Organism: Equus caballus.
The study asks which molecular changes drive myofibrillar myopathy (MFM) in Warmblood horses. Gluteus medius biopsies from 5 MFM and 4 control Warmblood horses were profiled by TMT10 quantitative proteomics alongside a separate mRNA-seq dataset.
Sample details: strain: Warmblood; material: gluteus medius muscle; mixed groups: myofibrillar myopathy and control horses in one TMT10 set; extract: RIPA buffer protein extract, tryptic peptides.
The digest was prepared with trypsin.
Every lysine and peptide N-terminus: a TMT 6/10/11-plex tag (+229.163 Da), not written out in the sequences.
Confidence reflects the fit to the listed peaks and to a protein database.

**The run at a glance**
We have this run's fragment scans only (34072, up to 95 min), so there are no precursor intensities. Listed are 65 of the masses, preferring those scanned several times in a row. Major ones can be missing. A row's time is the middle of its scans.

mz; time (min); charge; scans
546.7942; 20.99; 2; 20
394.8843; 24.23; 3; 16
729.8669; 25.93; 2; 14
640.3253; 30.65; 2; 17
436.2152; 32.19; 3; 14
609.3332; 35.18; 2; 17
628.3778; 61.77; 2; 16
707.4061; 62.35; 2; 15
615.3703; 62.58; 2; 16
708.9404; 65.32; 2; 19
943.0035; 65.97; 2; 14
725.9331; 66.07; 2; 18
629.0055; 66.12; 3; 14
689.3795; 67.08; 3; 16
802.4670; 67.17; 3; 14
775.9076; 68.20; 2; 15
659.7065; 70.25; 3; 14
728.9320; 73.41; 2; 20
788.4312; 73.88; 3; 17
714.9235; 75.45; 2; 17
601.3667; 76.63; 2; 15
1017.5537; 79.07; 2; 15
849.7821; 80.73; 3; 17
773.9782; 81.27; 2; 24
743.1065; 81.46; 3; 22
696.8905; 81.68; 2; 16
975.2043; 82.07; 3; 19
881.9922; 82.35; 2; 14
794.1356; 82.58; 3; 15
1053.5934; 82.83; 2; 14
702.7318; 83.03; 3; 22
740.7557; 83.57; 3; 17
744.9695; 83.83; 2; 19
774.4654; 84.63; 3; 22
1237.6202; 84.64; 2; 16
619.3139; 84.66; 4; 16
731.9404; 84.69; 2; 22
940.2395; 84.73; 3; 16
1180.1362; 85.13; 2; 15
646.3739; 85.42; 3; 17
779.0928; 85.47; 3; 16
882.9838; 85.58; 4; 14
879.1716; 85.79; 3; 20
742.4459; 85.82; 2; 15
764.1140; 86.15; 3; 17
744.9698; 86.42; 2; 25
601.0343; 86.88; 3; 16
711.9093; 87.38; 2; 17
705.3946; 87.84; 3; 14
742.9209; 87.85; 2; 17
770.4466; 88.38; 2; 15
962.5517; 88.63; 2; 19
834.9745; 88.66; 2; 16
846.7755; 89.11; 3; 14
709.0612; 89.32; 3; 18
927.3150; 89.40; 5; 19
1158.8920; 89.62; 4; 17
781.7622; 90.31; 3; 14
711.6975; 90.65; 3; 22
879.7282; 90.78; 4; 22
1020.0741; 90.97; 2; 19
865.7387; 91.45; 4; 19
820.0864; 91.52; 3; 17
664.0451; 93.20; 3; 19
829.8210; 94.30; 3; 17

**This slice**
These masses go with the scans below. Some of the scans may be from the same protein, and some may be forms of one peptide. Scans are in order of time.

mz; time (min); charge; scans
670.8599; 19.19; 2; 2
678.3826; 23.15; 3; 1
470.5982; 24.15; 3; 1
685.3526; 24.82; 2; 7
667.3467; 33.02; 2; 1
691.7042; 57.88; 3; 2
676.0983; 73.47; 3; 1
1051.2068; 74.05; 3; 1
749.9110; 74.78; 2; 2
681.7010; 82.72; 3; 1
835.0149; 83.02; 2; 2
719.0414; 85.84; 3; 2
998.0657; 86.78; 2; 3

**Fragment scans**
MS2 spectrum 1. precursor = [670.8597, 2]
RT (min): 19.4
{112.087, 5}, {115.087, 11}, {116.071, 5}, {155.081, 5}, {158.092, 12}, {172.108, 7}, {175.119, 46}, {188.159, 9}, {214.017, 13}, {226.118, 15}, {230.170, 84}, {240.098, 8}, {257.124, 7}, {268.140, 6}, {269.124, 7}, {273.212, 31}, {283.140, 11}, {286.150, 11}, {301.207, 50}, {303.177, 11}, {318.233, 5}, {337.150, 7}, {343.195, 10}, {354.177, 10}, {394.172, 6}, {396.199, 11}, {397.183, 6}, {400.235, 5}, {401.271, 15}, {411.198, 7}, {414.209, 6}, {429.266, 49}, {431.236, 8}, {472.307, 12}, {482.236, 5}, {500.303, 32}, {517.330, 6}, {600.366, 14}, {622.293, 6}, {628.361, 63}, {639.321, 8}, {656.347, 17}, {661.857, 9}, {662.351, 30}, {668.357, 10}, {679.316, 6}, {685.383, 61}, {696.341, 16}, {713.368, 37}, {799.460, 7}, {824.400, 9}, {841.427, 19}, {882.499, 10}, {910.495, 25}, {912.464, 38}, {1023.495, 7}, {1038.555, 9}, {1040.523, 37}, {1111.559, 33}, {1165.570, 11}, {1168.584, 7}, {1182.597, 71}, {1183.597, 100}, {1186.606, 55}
Leading candidate: AQAQGPQQQR, 0.99
Marked peaks: 112.087 [immonium R-NH3], 155.081 [internal GP], 158.092 [y1-NH3], 175.119 [y1], 226.118 [internal PQ], 230.170 [cleaved tag], 257.124 [internal QQ], 273.212 [a1], 283.140 [internal QGP], 286.150 [y2-NH3], 301.207 [b1], 303.177 [y2], 354.177 [internal PQQ], 401.271 [a2], 411.198 [internal QGPQ], 414.209 [y3-NH3], 429.266 [b2], 431.236 [y3], 472.307 [a3], 482.236 [internal PQQQ], 500.303 [b3], 600.366 [a4], 628.361 [b4], 639.321 [y5-NH3], 656.347 [y5], 661.857 [precursor-H2O²⁺], 662.351 [precursor-NH3²⁺], 668.357 [b5-NH3], 685.383 [b5], 696.341 [y6-NH3], 713.368 [y6], 824.400 [y7-NH3], 841.427 [y7], 882.499 [a7], 910.495 [b7], 912.464 [y8], 1023.495 [y9-NH3], 1038.555 [b8], 1040.523 [y9]

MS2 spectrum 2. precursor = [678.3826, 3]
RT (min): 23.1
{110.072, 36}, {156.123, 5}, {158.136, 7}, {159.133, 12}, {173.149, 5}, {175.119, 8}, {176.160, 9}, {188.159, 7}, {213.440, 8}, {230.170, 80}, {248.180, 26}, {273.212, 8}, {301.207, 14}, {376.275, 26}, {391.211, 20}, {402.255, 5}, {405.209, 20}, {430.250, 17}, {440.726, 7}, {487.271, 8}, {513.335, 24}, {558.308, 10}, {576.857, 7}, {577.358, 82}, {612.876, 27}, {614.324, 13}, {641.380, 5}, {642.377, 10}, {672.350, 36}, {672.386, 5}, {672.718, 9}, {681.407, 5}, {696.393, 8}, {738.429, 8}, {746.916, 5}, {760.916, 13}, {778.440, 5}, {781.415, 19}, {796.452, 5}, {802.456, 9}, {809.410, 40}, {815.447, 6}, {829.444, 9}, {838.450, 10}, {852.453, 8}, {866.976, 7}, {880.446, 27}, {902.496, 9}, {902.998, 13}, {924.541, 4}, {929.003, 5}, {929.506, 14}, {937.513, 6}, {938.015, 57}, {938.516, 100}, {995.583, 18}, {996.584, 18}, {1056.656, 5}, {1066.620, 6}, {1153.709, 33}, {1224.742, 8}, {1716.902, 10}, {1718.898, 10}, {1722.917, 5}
Leading candidate: AEGAGGHAPGKEHK, 0.99
Marked peaks: 110.072 [immonium H], 230.170 [cleaved tag], 273.212 [a1], 301.207 [b1], 376.275 [y1], 402.255 [a2], 405.209 [b7²⁺], 430.250 [b2], 440.726 [b8²⁺], 487.271 [b3], 513.335 [y2], 558.308 [b4], 577.358 [y6²⁺], 612.876 [y7²⁺], 641.380 [internal PGKE], 642.377 [y3], 672.350 [b6], 672.386 [precursor-H2O³⁺], 672.718 [precursor-NH3³⁺], 681.407 [y8²⁺], 696.393 [b11²⁺], 738.429 [y10²⁺], 760.916 [b12²⁺], 778.440 [internal PGKEH], 781.415 [a7], 802.456 [y12²⁺], 809.410 [b7], 829.444 [b13²⁺], 852.453 [a8], 866.976 [y13²⁺], 880.446 [b8], 1056.656 [y5], 1153.709 [y6], 1224.742 [y7]

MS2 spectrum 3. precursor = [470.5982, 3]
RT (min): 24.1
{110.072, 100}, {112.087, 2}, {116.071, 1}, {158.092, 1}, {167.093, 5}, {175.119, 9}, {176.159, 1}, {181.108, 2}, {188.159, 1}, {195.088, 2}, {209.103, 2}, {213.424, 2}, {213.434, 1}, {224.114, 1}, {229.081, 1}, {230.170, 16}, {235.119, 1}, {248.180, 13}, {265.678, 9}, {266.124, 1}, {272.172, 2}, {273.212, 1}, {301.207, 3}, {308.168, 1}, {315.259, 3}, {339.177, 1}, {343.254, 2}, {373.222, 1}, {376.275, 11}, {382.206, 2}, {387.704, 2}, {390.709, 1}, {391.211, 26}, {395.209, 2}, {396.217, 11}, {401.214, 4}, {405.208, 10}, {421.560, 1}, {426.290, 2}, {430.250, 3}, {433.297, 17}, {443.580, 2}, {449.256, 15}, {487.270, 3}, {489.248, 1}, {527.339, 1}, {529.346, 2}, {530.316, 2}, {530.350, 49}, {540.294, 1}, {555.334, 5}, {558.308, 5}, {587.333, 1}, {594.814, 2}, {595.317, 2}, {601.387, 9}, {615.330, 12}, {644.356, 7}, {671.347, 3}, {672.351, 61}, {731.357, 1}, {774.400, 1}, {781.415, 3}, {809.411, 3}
Relative to scan 2, the neutral mass is about 623.35 Da lighter. Shared peaks include scan 2's b1, b2, b3, b4, b6, b7, b7²⁺ and y1. Moved by the same mass, divided by the ion's charge: that scan's y5 to 433.297 (y2 here), y6 to 530.350 (y3 here), y6²⁺ to 265.678 (y3²⁺ here), y7 to 601.387 (y4 here).
Leading candidate: AEGAGGHAPGK, 0.99
Marked peaks: 110.072 [immonium H], 167.093 [internal GH-CO], 181.108 [internal HA-CO], 195.088 [internal GH], 209.103 [internal HA], 230.170 [cleaved tag], 265.678 [y3²⁺], 266.124 [internal GHA], 273.212 [a1], 301.207 [b1], 376.275 [y1], 405.208 [b7²⁺], 430.250 [b2], 433.297 [y2], 487.270 [b3], 489.248 [b9²⁺], 530.316 [a4], 530.350 [y3], 540.294 [b4-H2O], 558.308 [b4], 587.333 [a5], 601.387 [y4], 615.330 [b5], 644.356 [a6], 672.351 [b6], 781.415 [a7], 809.411 [b7]

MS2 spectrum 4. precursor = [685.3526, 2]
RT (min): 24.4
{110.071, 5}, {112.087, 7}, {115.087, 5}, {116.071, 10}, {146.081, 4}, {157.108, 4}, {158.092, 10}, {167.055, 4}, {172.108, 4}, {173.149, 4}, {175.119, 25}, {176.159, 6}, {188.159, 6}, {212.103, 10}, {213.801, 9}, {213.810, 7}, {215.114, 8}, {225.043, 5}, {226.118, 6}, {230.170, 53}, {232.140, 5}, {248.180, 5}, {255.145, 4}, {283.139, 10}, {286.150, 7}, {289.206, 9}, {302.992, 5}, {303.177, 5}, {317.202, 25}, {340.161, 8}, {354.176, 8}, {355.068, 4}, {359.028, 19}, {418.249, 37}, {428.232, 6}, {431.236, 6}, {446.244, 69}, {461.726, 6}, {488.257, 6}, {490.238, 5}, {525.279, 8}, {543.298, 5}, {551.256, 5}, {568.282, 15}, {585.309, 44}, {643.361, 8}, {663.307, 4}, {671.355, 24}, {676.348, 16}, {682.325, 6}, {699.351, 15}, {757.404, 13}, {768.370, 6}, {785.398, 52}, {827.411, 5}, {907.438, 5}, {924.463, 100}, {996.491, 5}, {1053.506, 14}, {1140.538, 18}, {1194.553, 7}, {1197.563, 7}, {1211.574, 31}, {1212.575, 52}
Leading candidate: SEPQNPGGAAGR, 0.99
Marked peaks: 112.087 [immonium R-NH3], 157.108 [y1-H2O], 158.092 [y1-NH3], 175.119 [y1], 212.103 [internal NP], 215.114 [y2-NH3], 226.118 [internal PQ], 230.170 [cleaved tag], 232.140 [y2], 283.139 [internal PGGA], 286.150 [y3-NH3], 289.206 [a1], 303.177 [y3], 317.202 [b1], 340.161 [internal PQN], 354.176 [internal PGGAA], 418.249 [a2], 428.232 [b2-H2O], 431.236 [y5], 446.244 [b2], 488.257 [y6], 543.298 [b3], 551.256 [internal PQNPGG], 568.282 [y7-NH3], 585.309 [y7], 643.361 [a4], 671.355 [b4], 676.348 [precursor-H2O²⁺], 682.325 [y8-NH3], 699.351 [y8], 757.404 [a5], 768.370 [b5-NH3], 785.398 [b5], 827.411 [y9], 907.438 [y10-NH3], 924.463 [y10], 996.491 [b8], 1053.506 [y11]

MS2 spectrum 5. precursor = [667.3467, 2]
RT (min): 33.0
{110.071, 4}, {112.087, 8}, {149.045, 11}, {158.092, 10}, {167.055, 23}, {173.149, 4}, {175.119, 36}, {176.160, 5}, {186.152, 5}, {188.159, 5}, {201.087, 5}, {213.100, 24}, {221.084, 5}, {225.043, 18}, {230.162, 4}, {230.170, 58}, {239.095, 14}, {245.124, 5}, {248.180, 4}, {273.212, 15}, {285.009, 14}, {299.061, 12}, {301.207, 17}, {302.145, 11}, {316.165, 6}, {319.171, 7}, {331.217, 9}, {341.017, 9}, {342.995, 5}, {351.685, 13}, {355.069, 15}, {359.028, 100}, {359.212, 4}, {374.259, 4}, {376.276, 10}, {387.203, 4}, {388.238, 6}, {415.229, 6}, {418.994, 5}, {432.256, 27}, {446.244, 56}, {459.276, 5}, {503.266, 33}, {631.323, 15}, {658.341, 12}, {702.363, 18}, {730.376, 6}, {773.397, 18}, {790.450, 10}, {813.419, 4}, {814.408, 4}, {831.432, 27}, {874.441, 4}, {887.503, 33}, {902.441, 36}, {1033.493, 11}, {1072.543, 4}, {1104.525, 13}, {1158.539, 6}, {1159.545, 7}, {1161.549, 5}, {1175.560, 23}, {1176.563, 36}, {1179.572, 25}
Leading candidate: ASDQAAEIGSR, 0.99
Marked peaks: 112.087 [immonium R-NH3], 158.092 [y1-NH3], 175.119 [y1], 230.170 [cleaved tag], 245.124 [y2-NH3], 273.212 [a1], 301.207 [b1], 302.145 [y3-NH3], 319.171 [y3], 388.238 [b2], 415.229 [y4-NH3], 432.256 [y4], 503.266 [b3], 631.323 [b4], 658.341 [precursor-H2O²⁺], 702.363 [b5], 773.397 [b6], 813.419 [y8-H2O], 814.408 [y8-NH3], 831.432 [y8], 874.441 [a7], 902.441 [b7], 1033.493 [y10], 1072.543 [b9]

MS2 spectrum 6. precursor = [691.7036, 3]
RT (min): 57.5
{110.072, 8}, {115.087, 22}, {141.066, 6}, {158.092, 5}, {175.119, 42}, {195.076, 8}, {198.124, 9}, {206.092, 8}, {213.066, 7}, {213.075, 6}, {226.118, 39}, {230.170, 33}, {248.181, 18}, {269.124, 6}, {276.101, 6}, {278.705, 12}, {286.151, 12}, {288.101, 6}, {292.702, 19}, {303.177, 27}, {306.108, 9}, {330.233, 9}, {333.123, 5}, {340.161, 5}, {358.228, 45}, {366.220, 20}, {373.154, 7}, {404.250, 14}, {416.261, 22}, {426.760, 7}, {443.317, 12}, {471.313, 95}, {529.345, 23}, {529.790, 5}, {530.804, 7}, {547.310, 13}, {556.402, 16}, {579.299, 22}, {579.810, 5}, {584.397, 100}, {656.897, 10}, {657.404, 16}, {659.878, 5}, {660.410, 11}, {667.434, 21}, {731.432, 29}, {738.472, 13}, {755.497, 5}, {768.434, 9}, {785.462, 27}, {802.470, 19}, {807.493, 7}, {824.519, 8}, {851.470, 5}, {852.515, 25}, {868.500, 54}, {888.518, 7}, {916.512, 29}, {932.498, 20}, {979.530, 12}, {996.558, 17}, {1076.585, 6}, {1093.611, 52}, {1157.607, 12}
Leading candidate: QLIM(ox)ANPQM(ox)QQLIQR, 0.99
Marked peaks: 158.092 [y1-NH3], 175.119 [y1], 198.124 [internal PQ-CO], 226.118 [internal PQ], 230.170 [cleaved tag], 276.101 [internal QM(ox)], 286.151 [y2-NH3], 303.177 [y2], 330.233 [a1], 333.123 [internal M(ox)AN], 340.161 [internal NPQ], 358.228 [b1], 373.154 [internal PQM(ox)], 416.261 [y3], 443.317 [a2], 471.313 [b2], 529.345 [y4], 556.402 [a3], 584.397 [b3], 657.404 [y5], 667.434 [b4-CH4SO], 731.432 [b4], 738.472 [b5-CH4SO], 768.434 [y6-NH3], 785.462 [y6], 802.470 [b5], 852.515 [b6-CH4SO], 868.500 [y7-CH4SO], 888.518 [a6], 916.512 [b6], 932.498 [y7], 996.558 [y8-CH4SO], 1093.611 [y9-CH4SO], 1157.607 [y9]

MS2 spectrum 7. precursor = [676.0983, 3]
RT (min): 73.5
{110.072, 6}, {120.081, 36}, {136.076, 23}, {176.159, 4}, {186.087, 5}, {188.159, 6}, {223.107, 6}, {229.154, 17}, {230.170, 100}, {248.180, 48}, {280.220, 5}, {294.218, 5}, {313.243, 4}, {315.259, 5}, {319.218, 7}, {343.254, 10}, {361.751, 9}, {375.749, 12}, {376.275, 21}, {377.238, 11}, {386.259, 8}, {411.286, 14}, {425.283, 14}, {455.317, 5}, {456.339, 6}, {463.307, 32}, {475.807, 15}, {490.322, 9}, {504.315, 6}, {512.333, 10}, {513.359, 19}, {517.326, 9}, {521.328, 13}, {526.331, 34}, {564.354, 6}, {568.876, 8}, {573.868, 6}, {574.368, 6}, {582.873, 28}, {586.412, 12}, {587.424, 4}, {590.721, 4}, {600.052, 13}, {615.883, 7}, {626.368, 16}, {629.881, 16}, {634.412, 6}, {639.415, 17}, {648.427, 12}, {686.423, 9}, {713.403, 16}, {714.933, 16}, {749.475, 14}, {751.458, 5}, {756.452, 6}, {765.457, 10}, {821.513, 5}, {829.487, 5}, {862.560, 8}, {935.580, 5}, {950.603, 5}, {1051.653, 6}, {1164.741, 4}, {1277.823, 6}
Leading candidate: KYVTTLLYKPI, 0.99
Marked peaks: 136.076 [immonium Y], 229.154 [y2], 230.170 [cleaved tag], 294.218 [b1²⁺], 375.749 [b2²⁺], 425.283 [b3²⁺], 475.807 [b4²⁺], 517.326 [b5-H2O²⁺], 526.331 [b5²⁺], 573.868 [b6-H2O²⁺], 574.368 [b6-H2O²⁺+i], 582.873 [b6²⁺], 586.412 [y3], 587.424 [b1], 634.412 [internal LYK], 639.415 [b7²⁺], 749.475 [y4], 862.560 [y5], 950.603 [b4], 1051.653 [b5], 1164.741 [b6], 1277.823 [b7]

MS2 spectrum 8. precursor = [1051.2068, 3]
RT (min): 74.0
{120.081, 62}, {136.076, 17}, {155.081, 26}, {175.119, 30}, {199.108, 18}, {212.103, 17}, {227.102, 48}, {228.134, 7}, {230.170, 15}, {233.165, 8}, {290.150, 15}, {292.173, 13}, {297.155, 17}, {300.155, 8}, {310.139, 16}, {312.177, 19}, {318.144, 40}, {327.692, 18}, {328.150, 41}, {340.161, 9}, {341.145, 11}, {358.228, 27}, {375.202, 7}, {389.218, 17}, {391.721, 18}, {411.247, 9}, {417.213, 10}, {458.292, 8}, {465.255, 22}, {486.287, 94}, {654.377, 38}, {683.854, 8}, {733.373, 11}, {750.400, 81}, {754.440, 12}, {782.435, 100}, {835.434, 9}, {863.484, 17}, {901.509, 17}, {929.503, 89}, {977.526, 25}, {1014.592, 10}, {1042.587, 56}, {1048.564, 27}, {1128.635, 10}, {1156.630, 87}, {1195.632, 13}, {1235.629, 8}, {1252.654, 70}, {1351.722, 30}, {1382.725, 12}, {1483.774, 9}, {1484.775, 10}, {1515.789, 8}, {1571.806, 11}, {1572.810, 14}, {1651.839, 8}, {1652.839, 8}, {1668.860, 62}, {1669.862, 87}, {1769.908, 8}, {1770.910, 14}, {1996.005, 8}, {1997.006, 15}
Leading candidate: QQPAQFINPETPGYVGFANLPNQVHR, 0.99
Marked peaks: 120.081 [immonium F], 136.076 [immonium Y], 155.081 [internal PG], 175.119 [y1], 199.108 [internal TP], 212.103 [internal NP], 227.102 [internal PE], 228.134 [internal IN], 230.170 [cleaved tag], 297.155 [internal QPA], 310.139 [internal PET-H2O], 312.177 [y2], 318.144 [internal PGY], 328.150 [internal PET], 340.161 [internal PNQ], 341.145 [internal NPE], 358.228 [b1], 375.202 [internal FIN], 389.218 [internal QFI], 411.247 [y3], 417.213 [internal PGYV], 458.292 [a2], 486.287 [b2], 654.377 [b4], 733.373 [y6-NH3], 750.400 [y6], 754.440 [a5], 782.435 [b5], 863.484 [y7], 901.509 [a6], 929.503 [b6], 977.526 [y8], 1014.592 [a7], 1042.587 [b7], 1048.564 [y9], 1128.635 [a8], 1156.630 [b8], 1195.632 [y10], 1235.629 [y11-NH3], 1252.654 [y11], 1351.722 [y12], 1382.725 [b10], 1483.774 [b11], 1484.775 [b11+i], 1571.806 [y14], 1572.810 [y14+i], 1651.839 [y15-NH3], 1652.839 [y15-NH3+i], 1668.860 [y15], 1669.862 [y15+i], 1769.908 [y16], 1770.910 [y16+i], 1996.005 [y18], 1997.006 [y18+i]

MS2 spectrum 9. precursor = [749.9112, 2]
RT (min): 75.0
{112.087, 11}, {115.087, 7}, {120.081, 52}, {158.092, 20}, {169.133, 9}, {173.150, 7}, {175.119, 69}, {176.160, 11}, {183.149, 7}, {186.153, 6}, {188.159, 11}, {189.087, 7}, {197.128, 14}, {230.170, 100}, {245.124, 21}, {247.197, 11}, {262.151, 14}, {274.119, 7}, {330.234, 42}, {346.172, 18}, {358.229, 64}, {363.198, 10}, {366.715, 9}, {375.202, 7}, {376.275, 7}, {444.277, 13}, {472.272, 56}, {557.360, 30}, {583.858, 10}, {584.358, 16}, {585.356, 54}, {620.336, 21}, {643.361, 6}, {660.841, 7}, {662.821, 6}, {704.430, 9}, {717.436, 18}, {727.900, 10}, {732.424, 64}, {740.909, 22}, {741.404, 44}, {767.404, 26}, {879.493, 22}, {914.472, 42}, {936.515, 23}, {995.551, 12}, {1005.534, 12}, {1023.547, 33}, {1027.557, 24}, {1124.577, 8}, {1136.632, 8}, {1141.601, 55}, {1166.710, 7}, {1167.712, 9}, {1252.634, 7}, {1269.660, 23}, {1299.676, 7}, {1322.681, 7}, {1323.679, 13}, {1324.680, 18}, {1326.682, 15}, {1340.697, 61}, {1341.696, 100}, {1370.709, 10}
Leading candidate: QNLFFGSLTSR, 0.99
Marked peaks: 112.087 [immonium R-NH3], 120.081 [immonium F], 158.092 [y1-NH3], 175.119 [y1], 189.087 [internal TS], 230.170 [cleaved tag], 245.124 [y2-NH3], 262.151 [y2], 330.234 [a1], 346.172 [y3-NH3], 358.229 [b1], 363.198 [y3], 375.202 [y7-H2O²⁺], 444.277 [a2], 472.272 [b2], 557.360 [a3], 585.356 [b3], 620.336 [y6], 704.430 [a4], 732.424 [b4], 740.909 [precursor-H2O²⁺], 741.404 [precursor-NH3²⁺], 767.404 [y7], 879.493 [b5], 914.472 [y8], 936.515 [b6], 995.551 [a7], 1005.534 [b7-H2O], 1023.547 [b7], 1027.557 [y9], 1124.577 [y10-NH3], 1136.632 [b8], 1141.601 [y10]

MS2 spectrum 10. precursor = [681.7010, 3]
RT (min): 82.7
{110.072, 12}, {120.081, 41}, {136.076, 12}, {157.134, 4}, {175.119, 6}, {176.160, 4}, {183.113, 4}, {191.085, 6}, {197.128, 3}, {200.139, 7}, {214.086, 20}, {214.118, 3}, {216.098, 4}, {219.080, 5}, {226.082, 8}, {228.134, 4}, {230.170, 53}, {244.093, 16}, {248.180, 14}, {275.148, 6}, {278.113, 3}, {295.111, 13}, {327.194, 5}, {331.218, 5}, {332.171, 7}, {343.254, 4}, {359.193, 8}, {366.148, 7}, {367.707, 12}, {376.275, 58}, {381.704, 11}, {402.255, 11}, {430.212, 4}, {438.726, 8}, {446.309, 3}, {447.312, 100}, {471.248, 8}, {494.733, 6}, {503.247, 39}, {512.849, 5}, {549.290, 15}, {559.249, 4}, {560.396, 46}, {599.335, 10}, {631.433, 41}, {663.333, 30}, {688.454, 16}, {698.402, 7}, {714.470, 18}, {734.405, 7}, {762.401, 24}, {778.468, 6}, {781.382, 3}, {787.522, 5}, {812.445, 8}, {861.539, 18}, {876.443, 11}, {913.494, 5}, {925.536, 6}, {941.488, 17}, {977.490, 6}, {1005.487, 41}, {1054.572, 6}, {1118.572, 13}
Leading candidate: TAM(ox)NVNEIFM(ox)AIAK, 0.95
Marked peaks: 120.081 [immonium F], 191.085 [internal AM(ox)-CO], 214.118 [internal NV], 216.098 [internal NE-CO], 219.080 [internal AM(ox)], 226.082 [internal NE-H2O], 230.170 [cleaved tag], 244.093 [internal NE], 295.111 [internal FM(ox)], 331.218 [b1], 366.148 [internal FM(ox)A], 376.275 [y1], 402.255 [b2], 447.312 [y2], 549.290 [b3], 560.396 [y3], 599.335 [b4-CH4SO], 631.433 [y4], 663.333 [b4], 698.402 [b5-CH4SO], 714.470 [y5-CH4SO], 734.405 [a5], 762.401 [b5], 778.468 [y5], 812.445 [b6-CH4SO], 861.539 [y6-CH4SO], 876.443 [b6], 925.536 [y6], 941.488 [b7-CH4SO], 977.490 [a7], 1005.487 [b7], 1054.572 [b8-CH4SO], 1118.572 [b8]

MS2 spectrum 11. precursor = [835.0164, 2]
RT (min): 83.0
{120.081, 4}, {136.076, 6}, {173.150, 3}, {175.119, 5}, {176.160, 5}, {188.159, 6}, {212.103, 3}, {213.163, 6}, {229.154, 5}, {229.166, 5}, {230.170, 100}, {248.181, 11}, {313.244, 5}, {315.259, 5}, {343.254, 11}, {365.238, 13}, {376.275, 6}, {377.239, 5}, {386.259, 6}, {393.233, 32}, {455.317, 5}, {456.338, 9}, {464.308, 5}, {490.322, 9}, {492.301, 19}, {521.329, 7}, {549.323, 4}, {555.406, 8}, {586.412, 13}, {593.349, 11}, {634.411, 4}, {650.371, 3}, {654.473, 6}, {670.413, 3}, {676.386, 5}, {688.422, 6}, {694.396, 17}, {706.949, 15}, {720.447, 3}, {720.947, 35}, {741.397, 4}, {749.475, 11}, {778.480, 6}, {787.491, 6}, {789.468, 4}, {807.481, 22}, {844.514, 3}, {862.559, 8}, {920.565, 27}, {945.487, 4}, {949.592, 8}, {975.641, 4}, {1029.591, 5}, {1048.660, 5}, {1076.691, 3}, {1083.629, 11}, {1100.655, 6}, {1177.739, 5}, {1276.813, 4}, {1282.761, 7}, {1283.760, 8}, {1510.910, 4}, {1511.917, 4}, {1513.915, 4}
Relative to scan 7, the neutral mass is about 357.25 Da lighter. The peaks in common include scan 7's y2, y3, y4 and y5. Moved by the same mass: scan 7's b4 to 593.349 (b3 here), b5 to 694.396 (b4 here), b6 to 807.481 (b5 here), b7 to 920.565 (b6 here).
Leading candidate: YVTTLLYKPI, 0.99
Marked peaks: 136.076 [immonium Y], 229.154 [y2], 230.170 [cleaved tag], 365.238 [a1], 393.233 [b1], 455.317 [internal KP], 464.308 [a2], 492.301 [b2], 521.329 [internal YK], 586.412 [y3], 593.349 [b3], 634.411 [internal LYK], 676.386 [b4-H2O], 694.396 [b4], 720.947 [b8²⁺], 749.475 [y4], 789.468 [b5-H2O], 807.481 [b5], 862.559 [y5], 920.565 [b6], 975.641 [y6], 1076.691 [y7], 1083.629 [b7], 1177.739 [y8], 1276.813 [y9]

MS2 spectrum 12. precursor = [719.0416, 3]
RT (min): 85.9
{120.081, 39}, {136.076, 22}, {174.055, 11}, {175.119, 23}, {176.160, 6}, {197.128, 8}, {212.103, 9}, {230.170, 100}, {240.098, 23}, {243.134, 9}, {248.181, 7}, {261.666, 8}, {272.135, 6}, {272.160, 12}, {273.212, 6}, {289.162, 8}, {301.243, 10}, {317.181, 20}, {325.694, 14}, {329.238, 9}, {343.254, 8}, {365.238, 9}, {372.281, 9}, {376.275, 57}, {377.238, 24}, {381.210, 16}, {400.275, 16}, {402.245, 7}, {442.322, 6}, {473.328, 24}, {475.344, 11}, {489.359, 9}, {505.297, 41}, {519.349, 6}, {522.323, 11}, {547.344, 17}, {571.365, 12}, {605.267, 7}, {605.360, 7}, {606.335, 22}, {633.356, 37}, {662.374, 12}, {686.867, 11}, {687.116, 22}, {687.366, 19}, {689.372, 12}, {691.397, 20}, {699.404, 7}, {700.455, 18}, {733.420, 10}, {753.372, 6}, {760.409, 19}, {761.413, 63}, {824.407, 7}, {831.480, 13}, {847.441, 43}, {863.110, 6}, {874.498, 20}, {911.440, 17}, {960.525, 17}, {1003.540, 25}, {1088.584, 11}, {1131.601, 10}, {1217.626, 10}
Leading candidate: FQQQLEQLSAM(ox)GFLNR, 0.99
Marked peaks: 120.081 [immonium F], 175.119 [y1], 230.170 [cleaved tag], 272.135 [y2-NH3], 272.160 [internal LSA], 289.162 [y2], 377.238 [b1], 402.245 [y3], 505.297 [b2], 605.360 [a3], 606.335 [y5], 633.356 [b3], 689.372 [y6-CH4SO], 733.420 [a4], 753.372 [y6], 760.409 [y7-CH4SO], 761.413 [b4], 824.407 [y7], 847.441 [y8-CH4SO], 874.498 [b5], 911.440 [y8], 960.525 [y9-CH4SO], 1003.540 [b6], 1088.584 [y10-CH4SO], 1131.601 [b7], 1217.626 [y11-CH4SO]

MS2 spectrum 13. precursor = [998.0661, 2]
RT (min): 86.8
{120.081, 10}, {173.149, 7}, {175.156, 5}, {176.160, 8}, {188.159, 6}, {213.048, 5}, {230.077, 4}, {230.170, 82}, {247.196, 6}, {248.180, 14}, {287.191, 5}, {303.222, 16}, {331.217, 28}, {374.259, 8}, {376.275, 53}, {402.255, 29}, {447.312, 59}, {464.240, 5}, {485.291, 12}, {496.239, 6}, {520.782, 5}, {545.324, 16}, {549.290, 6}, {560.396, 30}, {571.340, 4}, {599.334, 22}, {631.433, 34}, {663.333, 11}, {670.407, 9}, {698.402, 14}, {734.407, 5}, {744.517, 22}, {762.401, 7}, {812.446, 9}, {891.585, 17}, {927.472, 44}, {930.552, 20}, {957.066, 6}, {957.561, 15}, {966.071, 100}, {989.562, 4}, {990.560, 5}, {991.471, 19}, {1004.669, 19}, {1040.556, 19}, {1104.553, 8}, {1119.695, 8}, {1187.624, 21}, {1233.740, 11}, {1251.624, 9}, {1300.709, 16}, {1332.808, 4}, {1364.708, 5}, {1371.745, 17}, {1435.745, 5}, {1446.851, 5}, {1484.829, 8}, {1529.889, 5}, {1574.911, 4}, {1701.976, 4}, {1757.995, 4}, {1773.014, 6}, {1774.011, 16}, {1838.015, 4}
Leading candidate: TAM(ox)NVNDLFLAIAK, 0.99
Marked peaks: 120.081 [immonium F], 230.077 [internal ND], 230.170 [cleaved tag], 303.222 [a1], 331.217 [b1], 374.259 [a2], 376.275 [y1], 402.255 [b2], 447.312 [y2], 485.291 [b3-CH4SO], 549.290 [b3], 560.396 [y3], 599.334 [b4-CH4SO], 631.433 [y4], 663.333 [b4], 698.402 [b5-CH4SO], 734.407 [a5], 744.517 [y5], 762.401 [b5], 812.446 [b6-CH4SO], 891.585 [y6], 927.472 [b7-CH4SO], 966.071 [precursor-CH4SO²⁺], 989.562 [precursor-NH3²⁺], 991.471 [b7], 1004.669 [y7], 1040.556 [b8-CH4SO], 1104.553 [b8], 1119.695 [y8], 1187.624 [b9-CH4SO], 1233.740 [y9], 1251.624 [b9], 1300.709 [b10-CH4SO], 1332.808 [y10], 1364.708 [b10], 1371.745 [b11-CH4SO], 1435.745 [b11], 1446.851 [y11], 1484.829 [b12-CH4SO], 1529.889 [y12-CH4SO]

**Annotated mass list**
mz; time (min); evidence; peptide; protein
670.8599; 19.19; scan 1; AQAQGPQQQR; TIMM50
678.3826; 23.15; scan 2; AEGAGGHAPGKEHK; PRKAB2
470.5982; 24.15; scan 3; AEGAGGHAPGK; PRKAB2
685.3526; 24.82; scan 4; SEPQNPGGAAGR; RAB5B
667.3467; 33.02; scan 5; ASDQAAEIGSR; TIMM50
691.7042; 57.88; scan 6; QLIM(ox)ANPQM(ox)QQLIQR; UBQLN1
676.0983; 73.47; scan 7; KYVTTLLYKPI; PRKAB2
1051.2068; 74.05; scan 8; QQPAQFINPETPGYVGFANLPNQVHR; SEPTIN2
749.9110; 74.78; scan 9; QNLFFGSLTSR; TIMM50
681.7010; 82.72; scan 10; TAM(ox)NVNEIFM(ox)AIAK; a variant or close relative of RAB5B
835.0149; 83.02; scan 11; YVTTLLYKPI; PRKAB2
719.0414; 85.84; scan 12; FQQQLEQLSAM(ox)GFLNR; UBQLN1
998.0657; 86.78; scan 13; TAM(ox)NVNDLFLAIAK; RAB5B

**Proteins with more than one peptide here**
- Scans 1, 5 and 9: 3 peptides of Mitochondrial import inner membrane translocase subunit TIM50 (TIMM50, A0A9L0SUN6). These scans cover residues 33-43, 48-57 and 382-392 of its 400 residues.
- Scans 2, 3, 7 and 11: 4 peptides of 5'-AMP-activated protein kinase subunit beta-1 (PRKAB2, F6UUV8). These scans cover residues 200-213 and 441-451 of its 451 residues.
- Scans 4, 10 and 13: 3 peptides of small monomeric GTPase (RAB5B, A0A5F5Q1S9) or of its close relatives.
- Scans 6 and 12: 2 peptides of Ubiquilin 1 (UBQLN1, F7BRQ1). These scans cover residues 207-221 and 547-562 of its 589 residues.